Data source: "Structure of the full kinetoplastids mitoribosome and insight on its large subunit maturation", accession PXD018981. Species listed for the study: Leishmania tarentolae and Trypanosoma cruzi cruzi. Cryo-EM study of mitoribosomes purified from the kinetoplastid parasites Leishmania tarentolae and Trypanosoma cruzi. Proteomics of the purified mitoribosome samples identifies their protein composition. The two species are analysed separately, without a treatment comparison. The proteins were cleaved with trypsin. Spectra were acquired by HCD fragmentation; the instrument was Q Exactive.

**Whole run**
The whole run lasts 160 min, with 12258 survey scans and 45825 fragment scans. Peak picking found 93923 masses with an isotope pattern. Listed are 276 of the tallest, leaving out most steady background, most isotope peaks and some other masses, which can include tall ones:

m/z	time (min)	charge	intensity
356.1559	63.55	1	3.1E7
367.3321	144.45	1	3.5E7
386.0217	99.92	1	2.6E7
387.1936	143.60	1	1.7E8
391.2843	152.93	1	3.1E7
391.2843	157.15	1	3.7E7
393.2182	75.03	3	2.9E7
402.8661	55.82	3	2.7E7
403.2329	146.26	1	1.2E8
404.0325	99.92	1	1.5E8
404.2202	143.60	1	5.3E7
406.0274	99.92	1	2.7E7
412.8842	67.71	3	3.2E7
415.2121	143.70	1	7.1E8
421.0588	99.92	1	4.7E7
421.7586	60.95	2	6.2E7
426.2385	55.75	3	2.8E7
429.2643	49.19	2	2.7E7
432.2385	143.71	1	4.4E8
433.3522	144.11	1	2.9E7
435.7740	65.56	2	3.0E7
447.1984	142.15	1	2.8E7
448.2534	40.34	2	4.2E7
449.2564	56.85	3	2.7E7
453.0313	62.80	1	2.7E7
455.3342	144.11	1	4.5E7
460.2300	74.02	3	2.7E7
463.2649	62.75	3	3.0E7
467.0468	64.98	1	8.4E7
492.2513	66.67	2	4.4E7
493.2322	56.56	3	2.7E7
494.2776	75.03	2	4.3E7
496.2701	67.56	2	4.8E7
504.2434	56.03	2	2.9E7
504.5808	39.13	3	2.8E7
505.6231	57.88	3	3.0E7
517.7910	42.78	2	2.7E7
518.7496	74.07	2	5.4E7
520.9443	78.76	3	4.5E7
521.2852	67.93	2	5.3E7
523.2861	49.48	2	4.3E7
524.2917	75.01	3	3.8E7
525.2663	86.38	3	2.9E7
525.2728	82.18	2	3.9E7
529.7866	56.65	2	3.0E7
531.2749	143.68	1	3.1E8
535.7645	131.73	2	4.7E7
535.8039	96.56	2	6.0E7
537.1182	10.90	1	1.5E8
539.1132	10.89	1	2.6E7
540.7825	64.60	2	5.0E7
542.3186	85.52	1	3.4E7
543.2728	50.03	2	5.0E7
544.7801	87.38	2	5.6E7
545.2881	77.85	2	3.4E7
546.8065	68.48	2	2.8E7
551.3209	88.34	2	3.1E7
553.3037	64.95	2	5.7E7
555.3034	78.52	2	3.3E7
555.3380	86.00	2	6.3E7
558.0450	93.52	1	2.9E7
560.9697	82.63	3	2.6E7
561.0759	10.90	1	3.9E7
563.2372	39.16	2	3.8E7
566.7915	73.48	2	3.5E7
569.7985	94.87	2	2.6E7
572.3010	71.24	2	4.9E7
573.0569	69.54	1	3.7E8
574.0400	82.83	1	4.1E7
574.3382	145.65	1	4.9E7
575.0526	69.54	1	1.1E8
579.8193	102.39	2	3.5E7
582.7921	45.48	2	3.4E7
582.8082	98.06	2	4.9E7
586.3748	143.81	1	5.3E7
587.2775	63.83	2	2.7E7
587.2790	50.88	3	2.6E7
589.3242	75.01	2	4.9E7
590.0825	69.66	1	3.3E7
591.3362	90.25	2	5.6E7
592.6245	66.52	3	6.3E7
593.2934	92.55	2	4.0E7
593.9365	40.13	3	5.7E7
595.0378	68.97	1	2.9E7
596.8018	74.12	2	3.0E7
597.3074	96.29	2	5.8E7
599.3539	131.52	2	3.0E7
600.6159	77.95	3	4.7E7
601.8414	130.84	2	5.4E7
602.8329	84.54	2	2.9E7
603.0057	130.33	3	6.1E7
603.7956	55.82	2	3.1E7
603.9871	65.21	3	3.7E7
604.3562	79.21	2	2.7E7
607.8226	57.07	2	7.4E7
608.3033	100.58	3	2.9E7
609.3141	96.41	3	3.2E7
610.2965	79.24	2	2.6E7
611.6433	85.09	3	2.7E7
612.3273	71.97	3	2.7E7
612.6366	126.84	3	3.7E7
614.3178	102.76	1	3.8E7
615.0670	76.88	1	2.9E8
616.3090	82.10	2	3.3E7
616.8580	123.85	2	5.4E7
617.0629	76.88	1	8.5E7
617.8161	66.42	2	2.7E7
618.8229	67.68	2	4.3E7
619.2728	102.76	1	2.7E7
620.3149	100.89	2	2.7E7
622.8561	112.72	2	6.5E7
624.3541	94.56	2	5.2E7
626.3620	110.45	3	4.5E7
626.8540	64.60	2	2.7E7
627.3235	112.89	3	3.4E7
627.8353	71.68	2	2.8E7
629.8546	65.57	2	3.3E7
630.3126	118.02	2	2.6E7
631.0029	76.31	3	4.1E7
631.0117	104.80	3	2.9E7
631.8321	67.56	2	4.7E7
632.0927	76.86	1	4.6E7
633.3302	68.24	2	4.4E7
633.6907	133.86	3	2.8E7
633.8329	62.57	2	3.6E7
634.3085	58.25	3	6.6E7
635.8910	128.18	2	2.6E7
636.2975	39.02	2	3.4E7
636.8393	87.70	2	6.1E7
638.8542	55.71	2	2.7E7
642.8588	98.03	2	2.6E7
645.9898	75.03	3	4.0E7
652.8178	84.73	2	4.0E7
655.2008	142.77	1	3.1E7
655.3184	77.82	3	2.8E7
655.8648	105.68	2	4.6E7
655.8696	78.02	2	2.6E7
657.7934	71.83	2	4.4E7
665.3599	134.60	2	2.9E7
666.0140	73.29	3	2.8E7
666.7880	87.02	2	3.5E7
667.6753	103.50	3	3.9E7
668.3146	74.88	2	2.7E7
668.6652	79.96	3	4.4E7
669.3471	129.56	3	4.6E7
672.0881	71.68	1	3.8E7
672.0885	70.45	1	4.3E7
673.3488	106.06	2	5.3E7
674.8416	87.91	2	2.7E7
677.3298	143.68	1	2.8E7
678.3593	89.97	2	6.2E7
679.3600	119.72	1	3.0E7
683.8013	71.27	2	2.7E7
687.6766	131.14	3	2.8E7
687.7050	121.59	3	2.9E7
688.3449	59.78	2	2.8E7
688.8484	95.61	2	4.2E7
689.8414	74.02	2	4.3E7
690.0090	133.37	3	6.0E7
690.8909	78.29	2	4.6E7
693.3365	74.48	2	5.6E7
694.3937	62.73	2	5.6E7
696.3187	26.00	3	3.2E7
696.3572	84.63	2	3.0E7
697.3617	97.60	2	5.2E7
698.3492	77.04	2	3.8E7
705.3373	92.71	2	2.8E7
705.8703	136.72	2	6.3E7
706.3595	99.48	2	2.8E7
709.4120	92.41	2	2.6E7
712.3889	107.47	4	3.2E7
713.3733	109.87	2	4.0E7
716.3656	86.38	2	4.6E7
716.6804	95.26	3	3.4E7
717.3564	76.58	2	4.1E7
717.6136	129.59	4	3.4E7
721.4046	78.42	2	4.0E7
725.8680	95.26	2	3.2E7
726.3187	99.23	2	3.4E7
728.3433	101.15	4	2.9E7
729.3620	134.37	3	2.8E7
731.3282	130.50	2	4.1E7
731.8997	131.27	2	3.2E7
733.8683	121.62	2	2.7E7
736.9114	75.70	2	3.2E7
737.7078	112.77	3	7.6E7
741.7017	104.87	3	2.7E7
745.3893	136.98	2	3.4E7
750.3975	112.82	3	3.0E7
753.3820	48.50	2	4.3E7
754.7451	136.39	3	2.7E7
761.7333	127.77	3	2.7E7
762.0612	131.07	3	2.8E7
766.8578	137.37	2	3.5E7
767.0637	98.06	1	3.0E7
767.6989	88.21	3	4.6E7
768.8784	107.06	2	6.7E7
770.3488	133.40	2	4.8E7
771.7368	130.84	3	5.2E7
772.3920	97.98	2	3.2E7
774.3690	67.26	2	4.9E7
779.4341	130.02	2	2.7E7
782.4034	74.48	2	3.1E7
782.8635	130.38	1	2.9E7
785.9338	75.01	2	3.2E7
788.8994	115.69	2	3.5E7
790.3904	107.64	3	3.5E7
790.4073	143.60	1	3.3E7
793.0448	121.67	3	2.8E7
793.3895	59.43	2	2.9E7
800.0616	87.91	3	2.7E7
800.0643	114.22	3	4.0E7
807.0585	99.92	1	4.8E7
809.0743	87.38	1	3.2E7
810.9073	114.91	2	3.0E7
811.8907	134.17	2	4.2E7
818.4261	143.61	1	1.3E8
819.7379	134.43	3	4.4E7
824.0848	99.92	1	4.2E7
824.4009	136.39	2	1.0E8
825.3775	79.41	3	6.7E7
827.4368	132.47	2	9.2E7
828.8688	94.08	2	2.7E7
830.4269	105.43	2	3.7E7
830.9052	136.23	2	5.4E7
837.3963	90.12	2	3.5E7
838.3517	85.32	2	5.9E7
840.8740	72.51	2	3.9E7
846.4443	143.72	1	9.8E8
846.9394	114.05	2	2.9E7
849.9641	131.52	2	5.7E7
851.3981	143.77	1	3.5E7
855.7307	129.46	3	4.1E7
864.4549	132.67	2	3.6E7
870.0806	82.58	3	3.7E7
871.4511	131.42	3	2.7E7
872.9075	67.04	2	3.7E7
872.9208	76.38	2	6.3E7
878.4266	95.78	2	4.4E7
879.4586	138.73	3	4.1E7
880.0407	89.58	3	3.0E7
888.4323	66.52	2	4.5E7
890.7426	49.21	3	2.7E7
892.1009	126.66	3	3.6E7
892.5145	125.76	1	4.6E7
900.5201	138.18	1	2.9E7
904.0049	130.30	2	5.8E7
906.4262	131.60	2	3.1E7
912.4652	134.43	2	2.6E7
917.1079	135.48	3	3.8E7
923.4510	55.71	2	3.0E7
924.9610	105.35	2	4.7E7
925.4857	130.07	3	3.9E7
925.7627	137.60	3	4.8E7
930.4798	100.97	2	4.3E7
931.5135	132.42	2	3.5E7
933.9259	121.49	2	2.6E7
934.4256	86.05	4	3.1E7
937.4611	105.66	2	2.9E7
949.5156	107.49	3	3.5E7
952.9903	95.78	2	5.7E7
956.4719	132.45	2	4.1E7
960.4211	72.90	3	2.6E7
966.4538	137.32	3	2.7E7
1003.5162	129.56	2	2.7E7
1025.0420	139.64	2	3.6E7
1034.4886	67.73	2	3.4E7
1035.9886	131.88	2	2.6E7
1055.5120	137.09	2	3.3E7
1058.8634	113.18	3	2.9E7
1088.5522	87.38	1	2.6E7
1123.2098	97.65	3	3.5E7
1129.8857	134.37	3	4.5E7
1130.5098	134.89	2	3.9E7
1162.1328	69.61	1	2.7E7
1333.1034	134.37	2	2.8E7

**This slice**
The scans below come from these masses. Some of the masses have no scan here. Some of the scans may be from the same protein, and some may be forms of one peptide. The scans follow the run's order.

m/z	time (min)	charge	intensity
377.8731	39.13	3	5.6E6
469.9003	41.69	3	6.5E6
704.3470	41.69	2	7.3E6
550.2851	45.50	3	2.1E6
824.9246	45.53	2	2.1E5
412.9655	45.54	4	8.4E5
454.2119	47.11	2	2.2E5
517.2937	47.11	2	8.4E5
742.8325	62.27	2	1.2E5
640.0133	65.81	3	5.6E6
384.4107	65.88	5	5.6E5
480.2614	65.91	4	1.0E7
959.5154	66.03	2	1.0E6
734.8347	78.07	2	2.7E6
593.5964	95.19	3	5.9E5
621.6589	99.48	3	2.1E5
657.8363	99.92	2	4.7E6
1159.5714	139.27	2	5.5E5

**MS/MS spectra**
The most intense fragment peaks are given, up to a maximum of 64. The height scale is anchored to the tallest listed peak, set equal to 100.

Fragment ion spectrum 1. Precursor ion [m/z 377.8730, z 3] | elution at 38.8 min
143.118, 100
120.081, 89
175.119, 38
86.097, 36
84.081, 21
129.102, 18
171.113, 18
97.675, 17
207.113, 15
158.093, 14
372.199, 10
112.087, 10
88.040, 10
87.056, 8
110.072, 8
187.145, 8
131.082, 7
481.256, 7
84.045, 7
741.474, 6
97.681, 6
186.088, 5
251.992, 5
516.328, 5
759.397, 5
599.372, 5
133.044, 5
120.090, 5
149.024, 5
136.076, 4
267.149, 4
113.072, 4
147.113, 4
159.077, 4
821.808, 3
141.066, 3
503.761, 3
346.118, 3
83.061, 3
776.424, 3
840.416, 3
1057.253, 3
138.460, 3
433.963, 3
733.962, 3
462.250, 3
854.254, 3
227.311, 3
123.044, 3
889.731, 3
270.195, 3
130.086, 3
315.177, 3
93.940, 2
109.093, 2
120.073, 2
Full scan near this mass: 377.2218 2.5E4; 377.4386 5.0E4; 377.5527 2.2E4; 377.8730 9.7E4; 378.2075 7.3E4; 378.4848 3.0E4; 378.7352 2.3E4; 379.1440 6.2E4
Peak assignments: no ion series assigned
Peptide call: unidentified

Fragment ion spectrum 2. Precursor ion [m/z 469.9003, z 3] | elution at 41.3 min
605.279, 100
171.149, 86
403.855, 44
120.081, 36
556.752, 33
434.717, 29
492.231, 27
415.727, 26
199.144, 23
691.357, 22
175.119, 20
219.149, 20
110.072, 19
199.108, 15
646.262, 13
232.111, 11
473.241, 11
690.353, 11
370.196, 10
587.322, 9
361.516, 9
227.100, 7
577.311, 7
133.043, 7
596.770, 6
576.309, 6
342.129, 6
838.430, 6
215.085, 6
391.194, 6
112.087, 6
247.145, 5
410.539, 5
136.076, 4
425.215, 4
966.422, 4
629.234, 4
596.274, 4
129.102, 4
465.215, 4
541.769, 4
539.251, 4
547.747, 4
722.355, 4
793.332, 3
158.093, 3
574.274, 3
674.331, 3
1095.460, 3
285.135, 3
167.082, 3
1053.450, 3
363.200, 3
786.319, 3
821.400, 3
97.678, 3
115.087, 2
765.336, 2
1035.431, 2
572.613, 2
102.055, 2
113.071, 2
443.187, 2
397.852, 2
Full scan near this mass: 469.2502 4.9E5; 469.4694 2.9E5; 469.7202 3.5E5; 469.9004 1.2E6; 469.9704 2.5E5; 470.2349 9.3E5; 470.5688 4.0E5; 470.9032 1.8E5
Peak assignments: 175.119: y1; 425.215: y3; 370.196: y6^2; 434.717: y7^2; 492.231: y8^2; 556.752: y9^2; 605.279: y10^2; 403.855: y10^3; 199.144: b2; 158.093: y1-17; 722.355: y6-17; 966.422: y8-17; 547.747: y9-18^2; 596.274: y10-18^2; 596.770: y10-17^2; 171.149: a2; 342.129: internal PED; 102.055: imm E; 112.087: imm R-17; 136.076: imm Y
Peptide call: VVPEDEGTRYSR
Certainty: 99%
From: Uncharacterized protein (LtaPh_3021500, A0A640KTF1)

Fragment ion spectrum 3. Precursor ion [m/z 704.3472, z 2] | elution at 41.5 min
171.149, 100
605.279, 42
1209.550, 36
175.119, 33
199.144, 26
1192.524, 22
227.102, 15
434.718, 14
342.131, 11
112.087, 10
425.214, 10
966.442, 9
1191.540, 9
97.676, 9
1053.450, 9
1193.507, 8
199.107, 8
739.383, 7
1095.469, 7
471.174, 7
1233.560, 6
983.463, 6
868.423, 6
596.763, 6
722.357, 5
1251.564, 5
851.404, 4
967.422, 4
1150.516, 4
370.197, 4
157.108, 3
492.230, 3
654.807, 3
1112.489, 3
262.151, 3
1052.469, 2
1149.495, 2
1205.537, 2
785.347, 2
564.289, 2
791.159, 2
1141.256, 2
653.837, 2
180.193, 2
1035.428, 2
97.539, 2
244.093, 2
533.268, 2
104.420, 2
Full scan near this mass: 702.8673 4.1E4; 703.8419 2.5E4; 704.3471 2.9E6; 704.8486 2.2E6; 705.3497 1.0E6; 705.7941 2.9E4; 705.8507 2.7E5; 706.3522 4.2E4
Same neutral mass as scan 2, in a different charge state and at about the same time. The peaks in common include scan 2's b2, y1, y3, y6^2, y7^2, y8^2 and y10^2.
Peak assignments: 175.119: y1; 262.151: y2; 425.214: y3; 739.383: y6; 370.197: y6^2; 868.423: y7; 434.718: y7^2; 492.230: y8^2; 1112.489: y9; 1209.550: y10; 605.279: y10^2; 654.807: y11^2; 199.144: b2; 1233.560: b11; 157.108: y1-18; 564.289: y4-17; 722.357: y6-17; 851.404: y7-17; 1095.469: y9-17; 1191.540: y10-18; 1192.524: y10-17; 596.763: y10-17^2; 966.442: b9-17; 171.149: a2; 199.107: internal PE-28; 227.102: internal PE; 342.131: internal PED; 471.174: internal PEDE; 112.087: imm R-17
Peptide call: VVPEDEGTRYSR
Certainty: 99%
From: Uncharacterized protein (LtaPh_3021500, A0A640KTF1)

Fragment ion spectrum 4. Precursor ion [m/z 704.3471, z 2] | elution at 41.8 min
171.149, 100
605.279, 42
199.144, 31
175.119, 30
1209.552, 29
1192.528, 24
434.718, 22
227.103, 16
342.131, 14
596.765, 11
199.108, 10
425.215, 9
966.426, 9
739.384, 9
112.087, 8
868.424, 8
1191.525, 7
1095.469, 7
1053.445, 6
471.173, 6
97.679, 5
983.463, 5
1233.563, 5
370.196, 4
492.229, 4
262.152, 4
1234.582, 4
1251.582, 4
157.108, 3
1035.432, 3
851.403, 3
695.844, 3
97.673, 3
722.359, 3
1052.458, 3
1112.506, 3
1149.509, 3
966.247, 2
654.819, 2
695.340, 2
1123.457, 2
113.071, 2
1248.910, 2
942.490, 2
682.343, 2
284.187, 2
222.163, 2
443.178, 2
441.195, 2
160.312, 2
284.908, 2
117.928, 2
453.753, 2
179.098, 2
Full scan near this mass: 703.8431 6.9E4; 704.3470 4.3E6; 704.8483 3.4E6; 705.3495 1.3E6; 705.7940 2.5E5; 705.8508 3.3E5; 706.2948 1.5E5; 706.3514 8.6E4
Same precursor as scan 3 and at about the same time. Recurring here: that scan's y6^2, y7, y7^2, y8^2, y9, y10, y10^2 and y11^2.
Peak assignments: 175.119: y1; 262.152: y2; 425.215: y3; 739.384: y6; 370.196: y6^2; 868.424: y7; 434.718: y7^2; 492.229: y8^2; 1112.506: y9; 1209.552: y10; 605.279: y10^2; 654.819: y11^2; 199.144: b2; 1233.563: b11; 157.108: y1-18; 722.359: y6-17; 851.403: y7-17; 966.426: y8-17; 1095.469: y9-17; 1192.528: y10-17; 596.765: y10-17^2; 171.149: a2; 695.340: precursor-18^2; 199.108: internal PE-28; 227.103: internal PE; 342.131: internal PED; 441.195: internal VPED; 471.173: internal PEDE; 112.087: imm R-17; 695.844: precursor-18^2 iso1
Peptide call: VVPEDEGTRYSR
Certainty: 99%
From: Uncharacterized protein (LtaPh_3021500, A0A640KTF1)

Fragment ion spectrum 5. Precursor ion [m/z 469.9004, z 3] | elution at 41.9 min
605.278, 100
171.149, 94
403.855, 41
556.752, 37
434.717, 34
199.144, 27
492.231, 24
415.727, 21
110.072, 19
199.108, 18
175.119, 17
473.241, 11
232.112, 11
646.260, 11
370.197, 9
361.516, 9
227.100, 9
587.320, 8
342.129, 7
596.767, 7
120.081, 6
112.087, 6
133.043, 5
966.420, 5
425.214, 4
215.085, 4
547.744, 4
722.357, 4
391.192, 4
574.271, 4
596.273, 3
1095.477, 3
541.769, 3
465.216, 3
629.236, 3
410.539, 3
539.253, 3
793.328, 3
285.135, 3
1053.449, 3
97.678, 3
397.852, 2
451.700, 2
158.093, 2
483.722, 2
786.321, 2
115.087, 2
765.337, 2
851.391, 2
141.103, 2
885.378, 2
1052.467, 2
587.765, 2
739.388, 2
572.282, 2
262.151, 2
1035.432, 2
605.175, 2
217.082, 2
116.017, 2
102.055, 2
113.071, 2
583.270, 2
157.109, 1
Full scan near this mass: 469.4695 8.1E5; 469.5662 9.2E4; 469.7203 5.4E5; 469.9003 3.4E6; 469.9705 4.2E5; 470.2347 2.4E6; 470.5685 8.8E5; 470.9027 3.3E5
The same neutral mass as scan 4, at another charge and at about the same time. The peaks in common include scan 4's y1, y2, y3, y6, y6^2, y7^2, y8^2 and y10^2.
Peak assignments: 175.119: y1; 262.151: y2; 425.214: y3; 739.388: y6; 370.197: y6^2; 434.717: y7^2; 492.231: y8^2; 556.752: y9^2; 605.278: y10^2; 403.855: y10^3; 199.144: b2; 157.109: y1-18; 158.093: y1-17; 722.357: y6-17; 966.420: y8-17; 1095.477: y9-17; 547.744: y9-18^2; 596.273: y10-18^2; 596.767: y10-17^2; 171.149: a2; 342.129: internal PED; 102.055: imm E; 112.087: imm R-17
Peptide call: VVPEDEGTRYSR
Certainty: 99%
From: Uncharacterized protein (LtaPh_3021500, A0A640KTF1)

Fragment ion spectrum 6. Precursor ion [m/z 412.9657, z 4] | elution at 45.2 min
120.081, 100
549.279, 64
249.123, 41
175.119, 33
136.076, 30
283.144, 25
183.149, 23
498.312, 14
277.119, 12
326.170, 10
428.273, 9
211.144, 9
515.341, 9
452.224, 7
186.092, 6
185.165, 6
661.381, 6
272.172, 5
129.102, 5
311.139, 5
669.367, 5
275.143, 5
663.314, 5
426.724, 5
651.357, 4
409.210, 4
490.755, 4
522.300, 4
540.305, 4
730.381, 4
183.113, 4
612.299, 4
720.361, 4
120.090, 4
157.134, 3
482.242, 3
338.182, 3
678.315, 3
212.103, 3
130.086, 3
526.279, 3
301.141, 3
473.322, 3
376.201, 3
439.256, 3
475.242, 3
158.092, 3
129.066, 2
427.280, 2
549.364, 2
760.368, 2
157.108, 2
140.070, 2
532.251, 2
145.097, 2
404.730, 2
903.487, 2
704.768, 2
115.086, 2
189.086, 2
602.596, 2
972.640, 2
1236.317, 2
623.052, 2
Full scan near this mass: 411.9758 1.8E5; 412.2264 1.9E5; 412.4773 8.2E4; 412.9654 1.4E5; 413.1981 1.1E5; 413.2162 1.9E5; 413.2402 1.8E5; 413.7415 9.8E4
Peak assignments: 175.119: y1; 272.172: y2; 428.273: y3; 376.201: y6^2; 426.724: y7^2; 490.755: y8^2; 663.314: y11^2; 211.144: b2; 439.256: b4; 540.305: b5; 157.108: y1-18; 158.092: y1-17; 526.279: y4-17; 482.242: y8-17^2; 183.149: a2; 326.170: internal PLD
Peptide call: IPLDTEQTAHDRPR
Certainty: 99%
From: Uncharacterized protein (LtaPh_3021500, A0A640KTF1)

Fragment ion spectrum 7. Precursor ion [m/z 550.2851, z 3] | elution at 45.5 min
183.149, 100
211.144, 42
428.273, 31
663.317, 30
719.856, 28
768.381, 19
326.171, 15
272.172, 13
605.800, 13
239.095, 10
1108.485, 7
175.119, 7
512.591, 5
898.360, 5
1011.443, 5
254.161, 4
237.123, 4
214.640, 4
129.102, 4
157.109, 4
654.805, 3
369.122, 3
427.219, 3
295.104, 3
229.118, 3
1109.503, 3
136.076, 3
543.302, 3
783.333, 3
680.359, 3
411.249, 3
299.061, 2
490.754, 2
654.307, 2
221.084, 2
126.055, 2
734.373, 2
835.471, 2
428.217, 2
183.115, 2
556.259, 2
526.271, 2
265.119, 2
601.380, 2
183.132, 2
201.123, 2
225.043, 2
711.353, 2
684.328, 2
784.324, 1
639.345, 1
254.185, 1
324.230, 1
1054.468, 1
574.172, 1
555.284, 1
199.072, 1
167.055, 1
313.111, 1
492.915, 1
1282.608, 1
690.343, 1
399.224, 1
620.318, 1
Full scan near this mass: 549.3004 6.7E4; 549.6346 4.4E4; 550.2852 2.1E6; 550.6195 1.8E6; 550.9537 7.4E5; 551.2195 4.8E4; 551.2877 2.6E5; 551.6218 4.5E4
Same neutral mass as scan 6, at another charge and at about the same time. Shared peaks include scan 6's b2, y1, y2, y3, y8^2 and y11^2.
Peak assignments: 175.119: y1; 272.172: y2; 428.273: y3; 214.640: y3^2; 543.302: y4; 680.359: y5; 490.754: y8^2; 605.800: y10^2; 663.317: y11^2; 719.856: y12^2; 768.381: y13^2; 512.591: y13^3; 211.144: b2; 324.230: b3; 157.109: y1-18; 254.161: y2-18; 411.249: y3-17; 526.271: y4-17; 734.373: y6-17; 654.307: y11-18^2; 654.805: y11-17^2; 183.149: a2; 201.123: internal LD-28; 229.118: internal LD; 326.171: internal PLD; 427.219: internal PLDT; 556.259: internal PLDTE
Peptide call: IPLDTEQTAHDRPR
Certainty: 99%
From: Uncharacterized protein (LtaPh_3021500, A0A640KTF1)

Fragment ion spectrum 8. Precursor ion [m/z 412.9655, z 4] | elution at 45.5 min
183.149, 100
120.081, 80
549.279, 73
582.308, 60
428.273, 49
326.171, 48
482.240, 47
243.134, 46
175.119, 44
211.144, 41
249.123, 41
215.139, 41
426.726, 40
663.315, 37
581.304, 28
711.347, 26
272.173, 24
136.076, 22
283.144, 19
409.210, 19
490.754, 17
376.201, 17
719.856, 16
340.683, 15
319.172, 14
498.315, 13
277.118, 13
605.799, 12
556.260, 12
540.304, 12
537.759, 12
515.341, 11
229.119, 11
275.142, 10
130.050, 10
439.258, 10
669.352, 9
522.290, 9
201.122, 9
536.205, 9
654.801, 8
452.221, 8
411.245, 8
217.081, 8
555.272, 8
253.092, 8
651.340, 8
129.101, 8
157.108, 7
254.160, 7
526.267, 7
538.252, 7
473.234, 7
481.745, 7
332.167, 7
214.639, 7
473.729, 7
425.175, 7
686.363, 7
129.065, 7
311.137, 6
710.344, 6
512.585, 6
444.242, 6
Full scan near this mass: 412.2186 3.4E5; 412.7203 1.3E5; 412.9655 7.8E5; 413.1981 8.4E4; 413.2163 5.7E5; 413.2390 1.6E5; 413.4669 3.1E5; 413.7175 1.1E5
The same neutral mass as scan 7, in a different charge state and at about the same time. Recurring here: that scan's y2, y3, y3^2, y8^2, y10^2, y11^2, y12^2 and y13^3.
Peak assignments: 175.119: y1; 272.173: y2; 428.273: y3; 214.639: y3^2; 340.683: y5^2; 376.201: y6^2; 426.726: y7^2; 490.754: y8^2; 555.272: y9^2; 605.799: y10^2; 663.315: y11^2; 719.856: y12^2; 512.585: y13^3; 211.144: b2; 439.258: b4; 540.304: b5; 669.352: b6; 157.108: y1-18; 254.160: y2-18; 411.245: y3-17; 526.267: y4-17; 332.167: y5-17^2; 481.745: y8-18^2; 482.240: y8-17^2; 654.801: y11-17^2; 711.347: y12-17^2; 522.290: b5-18; 651.340: b6-18; 183.149: a2; 201.122: internal LD-28; 217.081: internal DT; 229.119: internal LD; 253.092: internal HD; 326.171: internal PLD; 425.175: internal TAHD; 556.260: internal PLDTE
Peptide call: IPLDTEQTAHDRPR
Certainty: 99%
From: Uncharacterized protein (LtaPh_3021500, A0A640KTF1)

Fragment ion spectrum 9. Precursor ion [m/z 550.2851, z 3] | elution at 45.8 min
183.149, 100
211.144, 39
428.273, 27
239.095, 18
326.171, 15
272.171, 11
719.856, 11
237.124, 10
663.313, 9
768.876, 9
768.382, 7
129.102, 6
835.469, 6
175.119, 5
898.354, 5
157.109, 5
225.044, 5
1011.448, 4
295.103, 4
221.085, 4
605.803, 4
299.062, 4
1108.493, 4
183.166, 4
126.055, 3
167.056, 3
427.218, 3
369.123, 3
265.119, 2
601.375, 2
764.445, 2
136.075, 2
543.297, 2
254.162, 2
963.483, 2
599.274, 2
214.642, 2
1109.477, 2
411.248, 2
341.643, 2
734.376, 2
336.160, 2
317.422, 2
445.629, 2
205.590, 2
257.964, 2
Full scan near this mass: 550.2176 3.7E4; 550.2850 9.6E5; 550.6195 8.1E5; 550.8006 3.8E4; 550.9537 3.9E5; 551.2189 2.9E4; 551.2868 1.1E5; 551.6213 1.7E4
The same precursor as scan 7 and at about the same time. Shared peaks include that scan's y2, y3, y3^2, y4, y10^2, y11^2, y12^2 and y13^2.
Peak assignments: 175.119: y1; 272.171: y2; 428.273: y3; 214.642: y3^2; 543.297: y4; 605.803: y10^2; 663.313: y11^2; 719.856: y12^2; 768.382: y13^2; 211.144: b2; 157.109: y1-18; 254.162: y2-18; 411.248: y3-17; 734.376: y6-17; 963.483: y8-17; 183.149: a2; 326.171: internal PLD; 427.218: internal PLDT
Peptide call: IPLDTEQTAHDRPR
Certainty: 99%
From: Uncharacterized protein (LtaPh_3021500, A0A640KTF1)

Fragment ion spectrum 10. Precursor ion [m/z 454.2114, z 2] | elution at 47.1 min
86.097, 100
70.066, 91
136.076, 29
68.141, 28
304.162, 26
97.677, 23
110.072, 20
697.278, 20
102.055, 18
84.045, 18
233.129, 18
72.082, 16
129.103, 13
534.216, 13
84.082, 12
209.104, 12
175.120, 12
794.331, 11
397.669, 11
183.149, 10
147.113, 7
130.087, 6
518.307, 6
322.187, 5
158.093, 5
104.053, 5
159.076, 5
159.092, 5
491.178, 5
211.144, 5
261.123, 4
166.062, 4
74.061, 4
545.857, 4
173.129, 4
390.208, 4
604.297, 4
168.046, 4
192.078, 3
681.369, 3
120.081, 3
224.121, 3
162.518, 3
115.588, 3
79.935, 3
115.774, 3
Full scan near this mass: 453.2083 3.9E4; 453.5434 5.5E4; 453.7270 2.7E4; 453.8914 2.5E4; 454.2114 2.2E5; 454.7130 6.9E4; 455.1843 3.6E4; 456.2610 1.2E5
Peak assignments: 175.120: y1; 304.162: y2; 534.216: y4; 697.278: y5; 794.331: y6; 397.669: y6^2; 211.144: b2; 158.093: y1-17; 183.149: a2; 233.129: internal PY-28; 261.123: internal PY; 491.178: internal PYDD; 70.066: imm P; 84.045: imm E-18; 86.097: imm L/I; 102.055: imm E; 136.076: imm Y
Peptide call: LPYDDER
Certainty: 98%
From: Uncharacterized protein (LtaPh_3021500, A0A640KTF1)

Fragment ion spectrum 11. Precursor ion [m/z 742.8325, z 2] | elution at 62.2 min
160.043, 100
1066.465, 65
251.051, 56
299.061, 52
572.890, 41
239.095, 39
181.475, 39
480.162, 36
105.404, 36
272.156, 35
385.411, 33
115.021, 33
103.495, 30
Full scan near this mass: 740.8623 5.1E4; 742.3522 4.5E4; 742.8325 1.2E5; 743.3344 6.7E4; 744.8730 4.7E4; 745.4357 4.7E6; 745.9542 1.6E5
Peak assignments: 1066.465: y10; 272.156: b3
Peptide call: ASLM[+15.9949]PGEEASYADK
Certainty: 60%
Alternatives: other [40%]
From: Uncharacterized protein (LtaPh_3021500, A0A640KTF1), if the peptide is right

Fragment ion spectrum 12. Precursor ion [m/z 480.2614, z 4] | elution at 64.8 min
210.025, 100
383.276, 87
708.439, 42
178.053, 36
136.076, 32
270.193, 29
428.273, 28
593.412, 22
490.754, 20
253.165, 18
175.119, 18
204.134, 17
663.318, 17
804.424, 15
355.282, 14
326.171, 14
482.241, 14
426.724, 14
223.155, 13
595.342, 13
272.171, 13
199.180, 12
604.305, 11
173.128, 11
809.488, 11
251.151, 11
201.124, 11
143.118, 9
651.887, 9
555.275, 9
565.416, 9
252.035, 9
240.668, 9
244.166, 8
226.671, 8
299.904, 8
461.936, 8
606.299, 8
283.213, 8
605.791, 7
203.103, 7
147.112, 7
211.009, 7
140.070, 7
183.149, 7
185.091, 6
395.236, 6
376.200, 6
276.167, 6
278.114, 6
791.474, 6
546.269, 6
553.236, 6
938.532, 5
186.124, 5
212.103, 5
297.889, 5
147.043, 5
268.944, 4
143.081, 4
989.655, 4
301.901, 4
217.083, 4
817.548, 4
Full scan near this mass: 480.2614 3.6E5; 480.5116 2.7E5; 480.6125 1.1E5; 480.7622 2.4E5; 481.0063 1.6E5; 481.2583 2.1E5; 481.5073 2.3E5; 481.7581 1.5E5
Relative to scan 6, the neutral mass is about 269.18 Da heavier. Shared peaks include that scan's y1, y2, y3, y6^2, y7^2, y8^2 and y11^2. Moved by the same mass: that scan's b4 to 708.439 (b6 here), b5 to 809.488 (b7 here).
Peak assignments: 175.119: y1; 272.171: y2; 428.273: y3; 376.200: y6^2; 426.724: y7^2; 490.754: y8^2; 555.275: y9^2; 663.318: y11^2; 270.193: b2; 383.276: b3; 240.668: b4^2; 593.412: b5; 708.439: b6; 809.488: b7; 938.532: b8; 482.241: y8-17^2; 546.269: y9-18^2; 253.165: b2-17; 791.474: b7-18; 355.282: a3; 565.416: a5; 217.083: internal DT; 326.171: internal PLD
Peptide call: LRIPLDTEQTAHDRPR
Certainty: 99%
From: Uncharacterized protein (LtaPh_3021500, A0A640KTF1)

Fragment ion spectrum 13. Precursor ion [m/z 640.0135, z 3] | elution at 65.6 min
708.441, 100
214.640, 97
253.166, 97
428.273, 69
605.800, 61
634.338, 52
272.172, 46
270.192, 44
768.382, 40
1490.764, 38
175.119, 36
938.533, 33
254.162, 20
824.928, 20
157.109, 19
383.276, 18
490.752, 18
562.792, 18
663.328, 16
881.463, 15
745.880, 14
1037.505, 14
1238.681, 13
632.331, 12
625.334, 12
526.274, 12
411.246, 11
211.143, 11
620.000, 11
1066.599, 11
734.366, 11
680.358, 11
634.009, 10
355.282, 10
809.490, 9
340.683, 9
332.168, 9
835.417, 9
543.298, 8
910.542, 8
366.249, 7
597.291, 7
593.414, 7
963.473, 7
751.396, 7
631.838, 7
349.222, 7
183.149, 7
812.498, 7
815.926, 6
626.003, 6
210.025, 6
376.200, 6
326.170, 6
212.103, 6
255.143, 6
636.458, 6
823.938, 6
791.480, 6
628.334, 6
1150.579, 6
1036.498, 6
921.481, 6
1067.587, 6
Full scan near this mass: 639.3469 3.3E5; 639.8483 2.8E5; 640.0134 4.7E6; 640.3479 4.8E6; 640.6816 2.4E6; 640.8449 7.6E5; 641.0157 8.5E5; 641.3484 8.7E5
Same neutral mass as scan 12, in a different charge state. Shared peaks include that scan's b6, b7, b8, y1, y2, y3, y6^2 and y8^2.
Peak assignments: 175.119: y1; 272.172: y2; 428.273: y3; 214.640: y3^2; 543.298: y4; 680.358: y5; 340.683: y5^2; 751.396: y6; 376.200: y6^2; 490.752: y8^2; 605.800: y10^2; 768.382: y13^2; 824.928: y14^2; 270.192: b2; 383.276: b3; 593.414: b5; 708.441: b6; 809.490: b7; 938.533: b8; 1066.599: b9; 1238.681: b11; 1490.764: b13; 745.880: b13^2; 823.938: b14^2; 157.109: y1-18; 254.162: y2-18; 255.143: y2-17; 411.246: y3-17; 526.274: y4-17; 663.328: y5-17; 332.168: y5-17^2; 734.366: y6-17; 835.417: y7-17; 963.473: y8-17; 597.291: y10-17^2; 815.926: y14-18^2; 253.166: b2-17; 366.249: b3-17; 791.480: b7-18; 355.282: a3; 910.542: a8; 634.009: precursor-18^3; 634.338: precursor-17^3; 183.149: internal IP-28; 211.143: internal IP; 326.170: internal PLD
Peptide call: LRIPLDTEQTAHDRPR
Certainty: 98%
From: Uncharacterized protein (LtaPh_3021500, A0A640KTF1)

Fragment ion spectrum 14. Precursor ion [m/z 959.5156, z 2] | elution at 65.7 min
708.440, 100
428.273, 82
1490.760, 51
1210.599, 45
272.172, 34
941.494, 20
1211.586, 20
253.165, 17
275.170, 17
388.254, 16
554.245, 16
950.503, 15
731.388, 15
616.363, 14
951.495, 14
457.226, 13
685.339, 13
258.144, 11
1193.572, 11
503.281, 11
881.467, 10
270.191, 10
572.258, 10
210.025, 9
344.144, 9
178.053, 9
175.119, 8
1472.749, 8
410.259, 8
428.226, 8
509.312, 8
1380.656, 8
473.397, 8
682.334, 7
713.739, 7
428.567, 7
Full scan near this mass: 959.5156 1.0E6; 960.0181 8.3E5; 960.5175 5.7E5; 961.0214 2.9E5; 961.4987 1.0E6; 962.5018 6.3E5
Same neutral mass as scan 12, in a different charge state. Shared peaks include scan 12's b2, b6, y1, y2 and y3.
Peak assignments: 175.119: y1; 272.172: y2; 428.273: y3; 1210.599: y10; 270.191: b2; 708.440: b6; 1490.760: b13; 410.259: y3-18; 1193.572: y10-17; 253.165: b2-17; 1472.749: b13-18; 950.503: precursor-18^2
Peptide call: LRIPLDTEQTAHDRPR
Certainty: 90%
From: Uncharacterized protein (LtaPh_3021500, A0A640KTF1)

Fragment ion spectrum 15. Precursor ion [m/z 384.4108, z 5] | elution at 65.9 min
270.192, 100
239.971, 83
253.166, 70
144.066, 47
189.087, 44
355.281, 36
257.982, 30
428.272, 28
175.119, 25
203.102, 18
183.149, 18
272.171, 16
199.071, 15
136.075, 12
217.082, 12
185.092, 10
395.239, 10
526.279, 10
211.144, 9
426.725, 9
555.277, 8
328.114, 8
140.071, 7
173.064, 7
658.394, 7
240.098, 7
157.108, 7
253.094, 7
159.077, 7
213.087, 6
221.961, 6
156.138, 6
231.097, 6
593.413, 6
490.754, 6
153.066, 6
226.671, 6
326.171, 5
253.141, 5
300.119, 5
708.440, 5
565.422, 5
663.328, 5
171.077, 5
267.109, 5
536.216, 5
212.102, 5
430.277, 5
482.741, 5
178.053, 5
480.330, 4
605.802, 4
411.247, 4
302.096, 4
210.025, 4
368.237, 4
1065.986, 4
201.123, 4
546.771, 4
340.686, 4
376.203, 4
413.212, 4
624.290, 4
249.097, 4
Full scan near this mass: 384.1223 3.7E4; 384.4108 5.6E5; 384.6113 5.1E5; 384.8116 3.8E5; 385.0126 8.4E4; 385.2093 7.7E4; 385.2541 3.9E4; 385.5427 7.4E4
The same neutral mass as scan 14, in a different charge state and at about the same time. The peaks in common include scan 14's b2, b6, y1, y2 and y3.
Peak assignments: 175.119: y1; 272.171: y2; 428.272: y3; 340.686: y5^2; 376.203: y6^2; 426.725: y7^2; 490.754: y8^2; 555.277: y9^2; 605.802: y10^2; 270.192: b2; 480.330: b4; 593.413: b5; 708.440: b6; 157.108: y1-18; 411.247: y3-17; 663.328: y5-17; 253.166: b2-17; 355.281: a3; 565.422: a5; 183.149: internal IP-28; 189.087: internal DT-28; 199.071: internal DT-18; 203.102: internal TE-28; 211.144: internal IP; 213.087: internal TE-18; 217.082: internal DT; 231.097: internal TE; 253.094: internal HD; 326.171: internal PLD
Peptide call: LRIPLDTEQTAHDRPR
Certainty: 99%
From: Uncharacterized protein (LtaPh_3021500, A0A640KTF1)

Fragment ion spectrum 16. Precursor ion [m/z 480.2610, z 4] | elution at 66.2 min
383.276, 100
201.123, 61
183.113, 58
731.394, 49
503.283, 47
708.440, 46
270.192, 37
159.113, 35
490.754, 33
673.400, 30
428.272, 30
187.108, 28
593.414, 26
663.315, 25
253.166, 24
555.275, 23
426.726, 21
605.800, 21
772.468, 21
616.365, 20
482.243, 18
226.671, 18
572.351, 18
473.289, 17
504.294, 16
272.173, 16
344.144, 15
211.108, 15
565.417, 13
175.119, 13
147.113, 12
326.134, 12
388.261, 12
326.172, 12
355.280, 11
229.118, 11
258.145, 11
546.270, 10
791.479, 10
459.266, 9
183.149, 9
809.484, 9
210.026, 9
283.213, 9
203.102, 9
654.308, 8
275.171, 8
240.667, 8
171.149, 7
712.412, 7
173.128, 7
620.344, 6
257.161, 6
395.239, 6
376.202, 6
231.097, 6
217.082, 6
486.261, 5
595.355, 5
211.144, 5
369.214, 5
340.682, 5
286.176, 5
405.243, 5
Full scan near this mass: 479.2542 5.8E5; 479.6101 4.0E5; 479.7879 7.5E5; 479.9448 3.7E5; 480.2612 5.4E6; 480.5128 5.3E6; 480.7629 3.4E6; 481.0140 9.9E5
Same precursor as scan 12. Shared peaks include scan 12's y1, y2, y3, y6^2, y7^2, y8^2, y9^2 and y11^2.
Peak assignments: 175.119: y1; 272.173: y2; 428.272: y3; 340.682: y5^2; 376.202: y6^2; 426.726: y7^2; 490.754: y8^2; 555.275: y9^2; 605.800: y10^2; 663.315: y11^2; 270.192: b2; 383.276: b3; 240.667: b4^2; 593.414: b5; 708.440: b6; 809.484: b7; 482.243: y8-17^2; 546.270: y9-18^2; 654.308: y11-18^2; 253.166: b2-17; 791.479: b7-18; 355.280: a3; 565.417: a5; 183.149: internal IP-28; 201.123: internal LD-28; 203.102: internal TE-28; 211.144: internal IP; 217.082: internal DT; 229.118: internal LD; 231.097: internal TE; 326.172: internal PLD
Peptide call: LRIPLDTEQTAHDRPR
Certainty: 99%
From: Uncharacterized protein (LtaPh_3021500, A0A640KTF1)

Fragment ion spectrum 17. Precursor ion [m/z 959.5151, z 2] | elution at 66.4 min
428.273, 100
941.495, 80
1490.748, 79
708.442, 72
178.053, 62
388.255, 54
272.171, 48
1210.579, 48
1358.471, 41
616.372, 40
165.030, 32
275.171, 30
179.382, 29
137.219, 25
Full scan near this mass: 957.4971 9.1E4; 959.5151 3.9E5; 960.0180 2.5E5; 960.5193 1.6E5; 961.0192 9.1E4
Same neutral mass as scan 16, in a different charge state and at about the same time. Shared peaks include scan 16's b6, y2 and y3.
Peak assignments: 272.171: y2; 428.273: y3; 1210.579: y10; 708.442: b6; 1490.748: b13
Peptide call: LRIPLDTEQTAHDRPR
Certainty: 60%
Alternatives: other [40%]
From: Uncharacterized protein (LtaPh_3021500, A0A640KTF1), if the peptide is right

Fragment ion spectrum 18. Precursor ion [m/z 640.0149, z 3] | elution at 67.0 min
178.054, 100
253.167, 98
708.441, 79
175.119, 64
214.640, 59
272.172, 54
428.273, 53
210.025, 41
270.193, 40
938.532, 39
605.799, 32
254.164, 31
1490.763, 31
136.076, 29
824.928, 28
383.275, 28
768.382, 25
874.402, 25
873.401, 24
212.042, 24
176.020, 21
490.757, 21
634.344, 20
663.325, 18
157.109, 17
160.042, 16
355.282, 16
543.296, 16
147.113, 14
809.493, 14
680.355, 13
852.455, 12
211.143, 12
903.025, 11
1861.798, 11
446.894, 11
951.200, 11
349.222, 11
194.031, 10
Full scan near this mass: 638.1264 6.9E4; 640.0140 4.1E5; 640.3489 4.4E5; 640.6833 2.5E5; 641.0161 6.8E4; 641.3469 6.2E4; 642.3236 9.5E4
Same precursor as scan 13. The peaks in common include scan 13's y3, y3^2, y4, y5, y8^2, y10^2, y13^2 and y14^2.
Peak assignments: 175.119: y1; 272.172: y2; 428.273: y3; 214.640: y3^2; 543.296: y4; 680.355: y5; 852.455: y7; 490.757: y8^2; 605.799: y10^2; 663.325: y11^2; 768.382: y13^2; 824.928: y14^2; 270.193: b2; 383.275: b3; 708.441: b6; 809.493: b7; 938.532: b8; 1490.763: b13; 157.109: y1-18; 254.164: y2-18; 253.167: b2-17; 355.282: a3; 634.344: precursor-17^3; 211.143: internal IP
Peptide call: LRIPLDTEQTAHDRPR
Certainty: 99%
From: Uncharacterized protein (LtaPh_3021500, A0A640KTF1)

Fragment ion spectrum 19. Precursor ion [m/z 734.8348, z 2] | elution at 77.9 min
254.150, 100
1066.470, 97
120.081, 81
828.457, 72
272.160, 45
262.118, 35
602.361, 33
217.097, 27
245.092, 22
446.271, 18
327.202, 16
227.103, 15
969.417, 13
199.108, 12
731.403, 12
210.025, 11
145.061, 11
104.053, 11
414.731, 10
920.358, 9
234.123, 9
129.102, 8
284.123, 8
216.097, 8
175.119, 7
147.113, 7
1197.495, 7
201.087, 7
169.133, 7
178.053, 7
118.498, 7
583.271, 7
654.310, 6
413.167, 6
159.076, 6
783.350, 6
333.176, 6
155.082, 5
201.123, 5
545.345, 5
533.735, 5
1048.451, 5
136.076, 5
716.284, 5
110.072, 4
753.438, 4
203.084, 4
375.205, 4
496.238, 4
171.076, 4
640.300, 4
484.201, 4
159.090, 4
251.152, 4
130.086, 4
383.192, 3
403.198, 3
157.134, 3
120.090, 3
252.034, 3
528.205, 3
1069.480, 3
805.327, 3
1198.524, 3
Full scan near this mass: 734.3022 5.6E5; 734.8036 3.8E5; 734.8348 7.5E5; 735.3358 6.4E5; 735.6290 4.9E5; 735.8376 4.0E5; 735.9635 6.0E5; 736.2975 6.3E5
Peak assignments: 147.113: y1; 333.176: y3; 496.238: y4; 583.271: y5; 654.310: y6; 783.350: y7; 969.417: y9; 1066.470: y10; 533.735: y10^2; 1197.495: y11; 159.076: b2; 272.160: b3; 403.198: b4; 129.102: y1-18; 130.086: y1-17; 1048.451: y10-18; 254.150: b3-18; 375.205: a4; 284.123: internal PGE; 413.167: internal PGEE; 484.201: internal PGEEA; 104.053: imm M; 136.076: imm Y
Peptide call: ASLMPGEEASYADK
Certainty: 99%
From: Uncharacterized protein (LtaPh_3021500, A0A640KTF1)

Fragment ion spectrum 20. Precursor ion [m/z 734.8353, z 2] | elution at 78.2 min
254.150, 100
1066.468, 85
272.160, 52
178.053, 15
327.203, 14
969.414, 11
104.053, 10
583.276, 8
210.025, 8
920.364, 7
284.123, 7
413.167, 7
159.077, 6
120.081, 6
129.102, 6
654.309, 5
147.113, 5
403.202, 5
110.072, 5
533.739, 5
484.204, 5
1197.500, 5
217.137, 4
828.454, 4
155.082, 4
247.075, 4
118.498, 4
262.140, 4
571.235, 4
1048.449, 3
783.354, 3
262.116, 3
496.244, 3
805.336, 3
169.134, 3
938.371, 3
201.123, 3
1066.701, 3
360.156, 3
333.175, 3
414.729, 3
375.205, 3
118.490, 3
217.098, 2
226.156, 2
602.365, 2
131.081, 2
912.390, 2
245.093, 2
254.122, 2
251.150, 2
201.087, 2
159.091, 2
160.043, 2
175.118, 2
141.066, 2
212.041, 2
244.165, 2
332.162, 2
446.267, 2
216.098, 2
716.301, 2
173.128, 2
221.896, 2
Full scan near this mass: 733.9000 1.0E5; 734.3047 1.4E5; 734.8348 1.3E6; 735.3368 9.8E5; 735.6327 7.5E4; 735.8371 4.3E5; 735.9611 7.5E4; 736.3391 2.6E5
The same precursor as scan 19 and at about the same time. Shared peaks include that scan's y4, y5, y6, y7, y9, y10, y10^2 and y11.
Peak assignments: 147.113: y1; 262.140: y2; 333.175: y3; 496.244: y4; 583.276: y5; 654.309: y6; 783.354: y7; 912.390: y8; 969.414: y9; 1066.468: y10; 533.739: y10^2; 1197.500: y11; 159.077: b2; 272.160: b3; 403.202: b4; 129.102: y1-18; 1048.449: y10-18; 141.066: b2-18; 254.150: b3-18; 131.081: a2; 244.165: a3; 375.205: a4; 155.082: internal PG; 173.128: internal SL-28; 201.087: internal EA; 201.123: internal SL; 284.123: internal PGE; 332.162: internal SLM; 413.167: internal PGEE; 484.204: internal PGEEA; 571.235: internal PGEEAS; 104.053: imm M
Peptide call: ASLMPGEEASYADK
Certainty: 99%
From: Uncharacterized protein (LtaPh_3021500, A0A640KTF1)

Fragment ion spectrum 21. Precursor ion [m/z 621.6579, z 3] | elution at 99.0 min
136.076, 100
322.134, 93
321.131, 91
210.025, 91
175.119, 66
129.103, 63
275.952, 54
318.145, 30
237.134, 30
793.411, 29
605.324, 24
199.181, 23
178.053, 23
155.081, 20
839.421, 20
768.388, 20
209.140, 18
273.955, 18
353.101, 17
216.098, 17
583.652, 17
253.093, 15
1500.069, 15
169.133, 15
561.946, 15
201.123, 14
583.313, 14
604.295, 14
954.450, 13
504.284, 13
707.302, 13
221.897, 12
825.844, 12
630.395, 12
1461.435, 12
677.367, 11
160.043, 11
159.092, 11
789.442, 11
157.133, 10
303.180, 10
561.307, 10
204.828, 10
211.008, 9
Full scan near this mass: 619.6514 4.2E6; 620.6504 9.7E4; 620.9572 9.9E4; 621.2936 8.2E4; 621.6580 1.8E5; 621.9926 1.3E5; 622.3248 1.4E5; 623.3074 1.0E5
Peak assignments: no ion series assigned
Peptide call: not identified
A peptide near this m/z would explain some peaks: HVPEDESLDAYTESLR, 3+, precursor 620.96. Ions: 175.119: y1; 237.134: b2; 605.324: y5; 707.302: b6; 768.388: y6; 839.421: y7; 954.450: y8

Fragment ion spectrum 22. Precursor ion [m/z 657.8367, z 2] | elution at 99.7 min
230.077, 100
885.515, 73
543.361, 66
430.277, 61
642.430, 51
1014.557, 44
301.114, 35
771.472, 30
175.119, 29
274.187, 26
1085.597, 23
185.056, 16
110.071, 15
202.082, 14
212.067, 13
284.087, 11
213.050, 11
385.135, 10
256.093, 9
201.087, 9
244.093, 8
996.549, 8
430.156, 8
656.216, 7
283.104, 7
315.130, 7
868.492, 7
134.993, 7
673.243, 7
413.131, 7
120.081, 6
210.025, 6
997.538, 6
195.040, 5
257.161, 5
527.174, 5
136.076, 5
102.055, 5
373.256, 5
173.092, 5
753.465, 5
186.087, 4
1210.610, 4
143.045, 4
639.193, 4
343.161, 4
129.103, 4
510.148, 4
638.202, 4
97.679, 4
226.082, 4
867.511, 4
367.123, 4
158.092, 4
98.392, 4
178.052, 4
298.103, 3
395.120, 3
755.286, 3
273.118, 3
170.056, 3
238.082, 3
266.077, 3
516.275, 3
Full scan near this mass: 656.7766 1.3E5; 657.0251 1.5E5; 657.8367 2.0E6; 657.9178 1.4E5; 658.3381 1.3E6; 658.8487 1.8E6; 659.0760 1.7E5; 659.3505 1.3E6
Peak assignments: 175.119: y1; 274.187: y2; 373.256: y3; 430.277: y4; 543.361: y5; 642.430: y6; 771.472: y7; 885.515: y8; 1014.557: y9; 1085.597: y10; 230.077: b2; 301.114: b3; 430.156: b4; 673.243: b6; 158.092: y1-17; 257.161: y2-17; 753.465: y7-18; 867.511: y8-18; 868.492: y8-17; 996.549: y9-18; 997.538: y9-17; 212.067: b2-18; 213.050: b2-17; 283.104: b3-18; 284.087: b3-17; 413.131: b4-17; 527.174: b5-17; 656.216: b6-17; 755.286: b7-17; 202.082: a2; 273.118: a3; 173.092: internal AE-28; 186.087: internal NA; 201.087: internal AE; 226.082: internal EN-18; 244.093: internal EN; 315.130: internal NAE; 343.161: internal NEV; 102.055: imm E
Peptide call: DNAENEVLGVVR
Certainty: 99%
From: Uncharacterized protein (LtaPh_3021500, A0A640KTF1)

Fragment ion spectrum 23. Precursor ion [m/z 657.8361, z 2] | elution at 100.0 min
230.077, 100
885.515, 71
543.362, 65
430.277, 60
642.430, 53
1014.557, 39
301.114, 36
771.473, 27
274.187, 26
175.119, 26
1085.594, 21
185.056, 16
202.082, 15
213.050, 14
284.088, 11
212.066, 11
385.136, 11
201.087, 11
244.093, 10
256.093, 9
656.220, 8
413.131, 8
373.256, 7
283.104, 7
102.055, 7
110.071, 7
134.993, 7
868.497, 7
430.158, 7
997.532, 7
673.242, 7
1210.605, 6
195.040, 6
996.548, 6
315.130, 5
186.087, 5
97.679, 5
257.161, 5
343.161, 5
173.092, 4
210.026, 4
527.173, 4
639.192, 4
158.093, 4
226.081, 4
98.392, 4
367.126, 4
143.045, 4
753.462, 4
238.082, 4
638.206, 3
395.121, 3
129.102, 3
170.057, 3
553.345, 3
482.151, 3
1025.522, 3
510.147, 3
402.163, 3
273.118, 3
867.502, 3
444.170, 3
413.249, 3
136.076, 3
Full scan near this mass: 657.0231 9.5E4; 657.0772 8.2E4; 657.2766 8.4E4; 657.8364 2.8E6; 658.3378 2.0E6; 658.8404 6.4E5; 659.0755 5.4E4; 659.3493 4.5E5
Same precursor as scan 22 and at about the same time. Shared peaks include that scan's y3, y4, y5, y6, y7, y8, y9 and y10.
Peak assignments: 175.119: y1; 274.187: y2; 373.256: y3; 430.277: y4; 543.362: y5; 642.430: y6; 771.473: y7; 885.515: y8; 1014.557: y9; 1085.594: y10; 230.077: b2; 301.114: b3; 430.158: b4; 673.242: b6; 158.093: y1-17; 257.161: y2-17; 413.249: y4-17; 753.462: y7-18; 867.502: y8-18; 868.497: y8-17; 996.548: y9-18; 997.532: y9-17; 212.066: b2-18; 213.050: b2-17; 283.104: b3-18; 284.088: b3-17; 413.131: b4-17; 527.173: b5-17; 656.220: b6-17; 202.082: a2; 273.118: a3; 402.163: a4; 173.092: internal AE-28; 186.087: internal NA; 201.087: internal AE; 226.081: internal EN-18; 244.093: internal EN; 315.130: internal NAE; 343.161: internal NEV; 444.170: internal AENE; 102.055: imm E
Peptide call: DNAENEVLGVVR
Certainty: 99%
From: Uncharacterized protein (LtaPh_3021500, A0A640KTF1)

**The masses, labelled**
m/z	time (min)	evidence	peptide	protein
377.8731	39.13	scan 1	unknown	-
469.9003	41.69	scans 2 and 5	VVPEDEGTRYSR	Uncharacterized protein (A0A640KTF1)
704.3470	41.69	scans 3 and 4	VVPEDEGTRYSR	Uncharacterized protein (A0A640KTF1)
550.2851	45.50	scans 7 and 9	IPLDTEQTAHDRPR	Uncharacterized protein (A0A640KTF1)
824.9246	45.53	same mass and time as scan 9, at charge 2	IPLDTEQTAHDRPR	Uncharacterized protein (A0A640KTF1)
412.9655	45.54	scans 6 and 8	IPLDTEQTAHDRPR	Uncharacterized protein (A0A640KTF1)
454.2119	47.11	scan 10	LPYDDER	Uncharacterized protein (A0A640KTF1)
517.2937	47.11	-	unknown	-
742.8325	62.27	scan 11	ASLM[+15.9949]PGEEASYADK (uncertain)	Uncharacterized protein (A0A640KTF1), if the peptide is right
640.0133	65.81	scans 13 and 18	LRIPLDTEQTAHDRPR	Uncharacterized protein (A0A640KTF1)
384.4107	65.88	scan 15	LRIPLDTEQTAHDRPR	Uncharacterized protein (A0A640KTF1)
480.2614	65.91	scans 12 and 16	LRIPLDTEQTAHDRPR	Uncharacterized protein (A0A640KTF1)
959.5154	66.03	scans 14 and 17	LRIPLDTEQTAHDRPR	Uncharacterized protein (A0A640KTF1)
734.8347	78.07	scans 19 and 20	ASLMPGEEASYADK	Uncharacterized protein (A0A640KTF1)
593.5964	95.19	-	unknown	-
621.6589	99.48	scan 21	unknown	-
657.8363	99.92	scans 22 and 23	DNAENEVLGVVR	Uncharacterized protein (A0A640KTF1)
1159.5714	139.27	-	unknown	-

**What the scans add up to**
- Scans 2, 3, 4, 5, 6, 7, 8, 9, 10, 12, 13, 14, 15, 16, 18, 19, 20, 22 and 23: 6 peptides of Uncharacterized protein (LtaPh_3021500, A0A640KTF1). These scans cover residues 82-121, 126-139 and 184-190 of its 368 residues. Scans 11 and 17 may belong here too.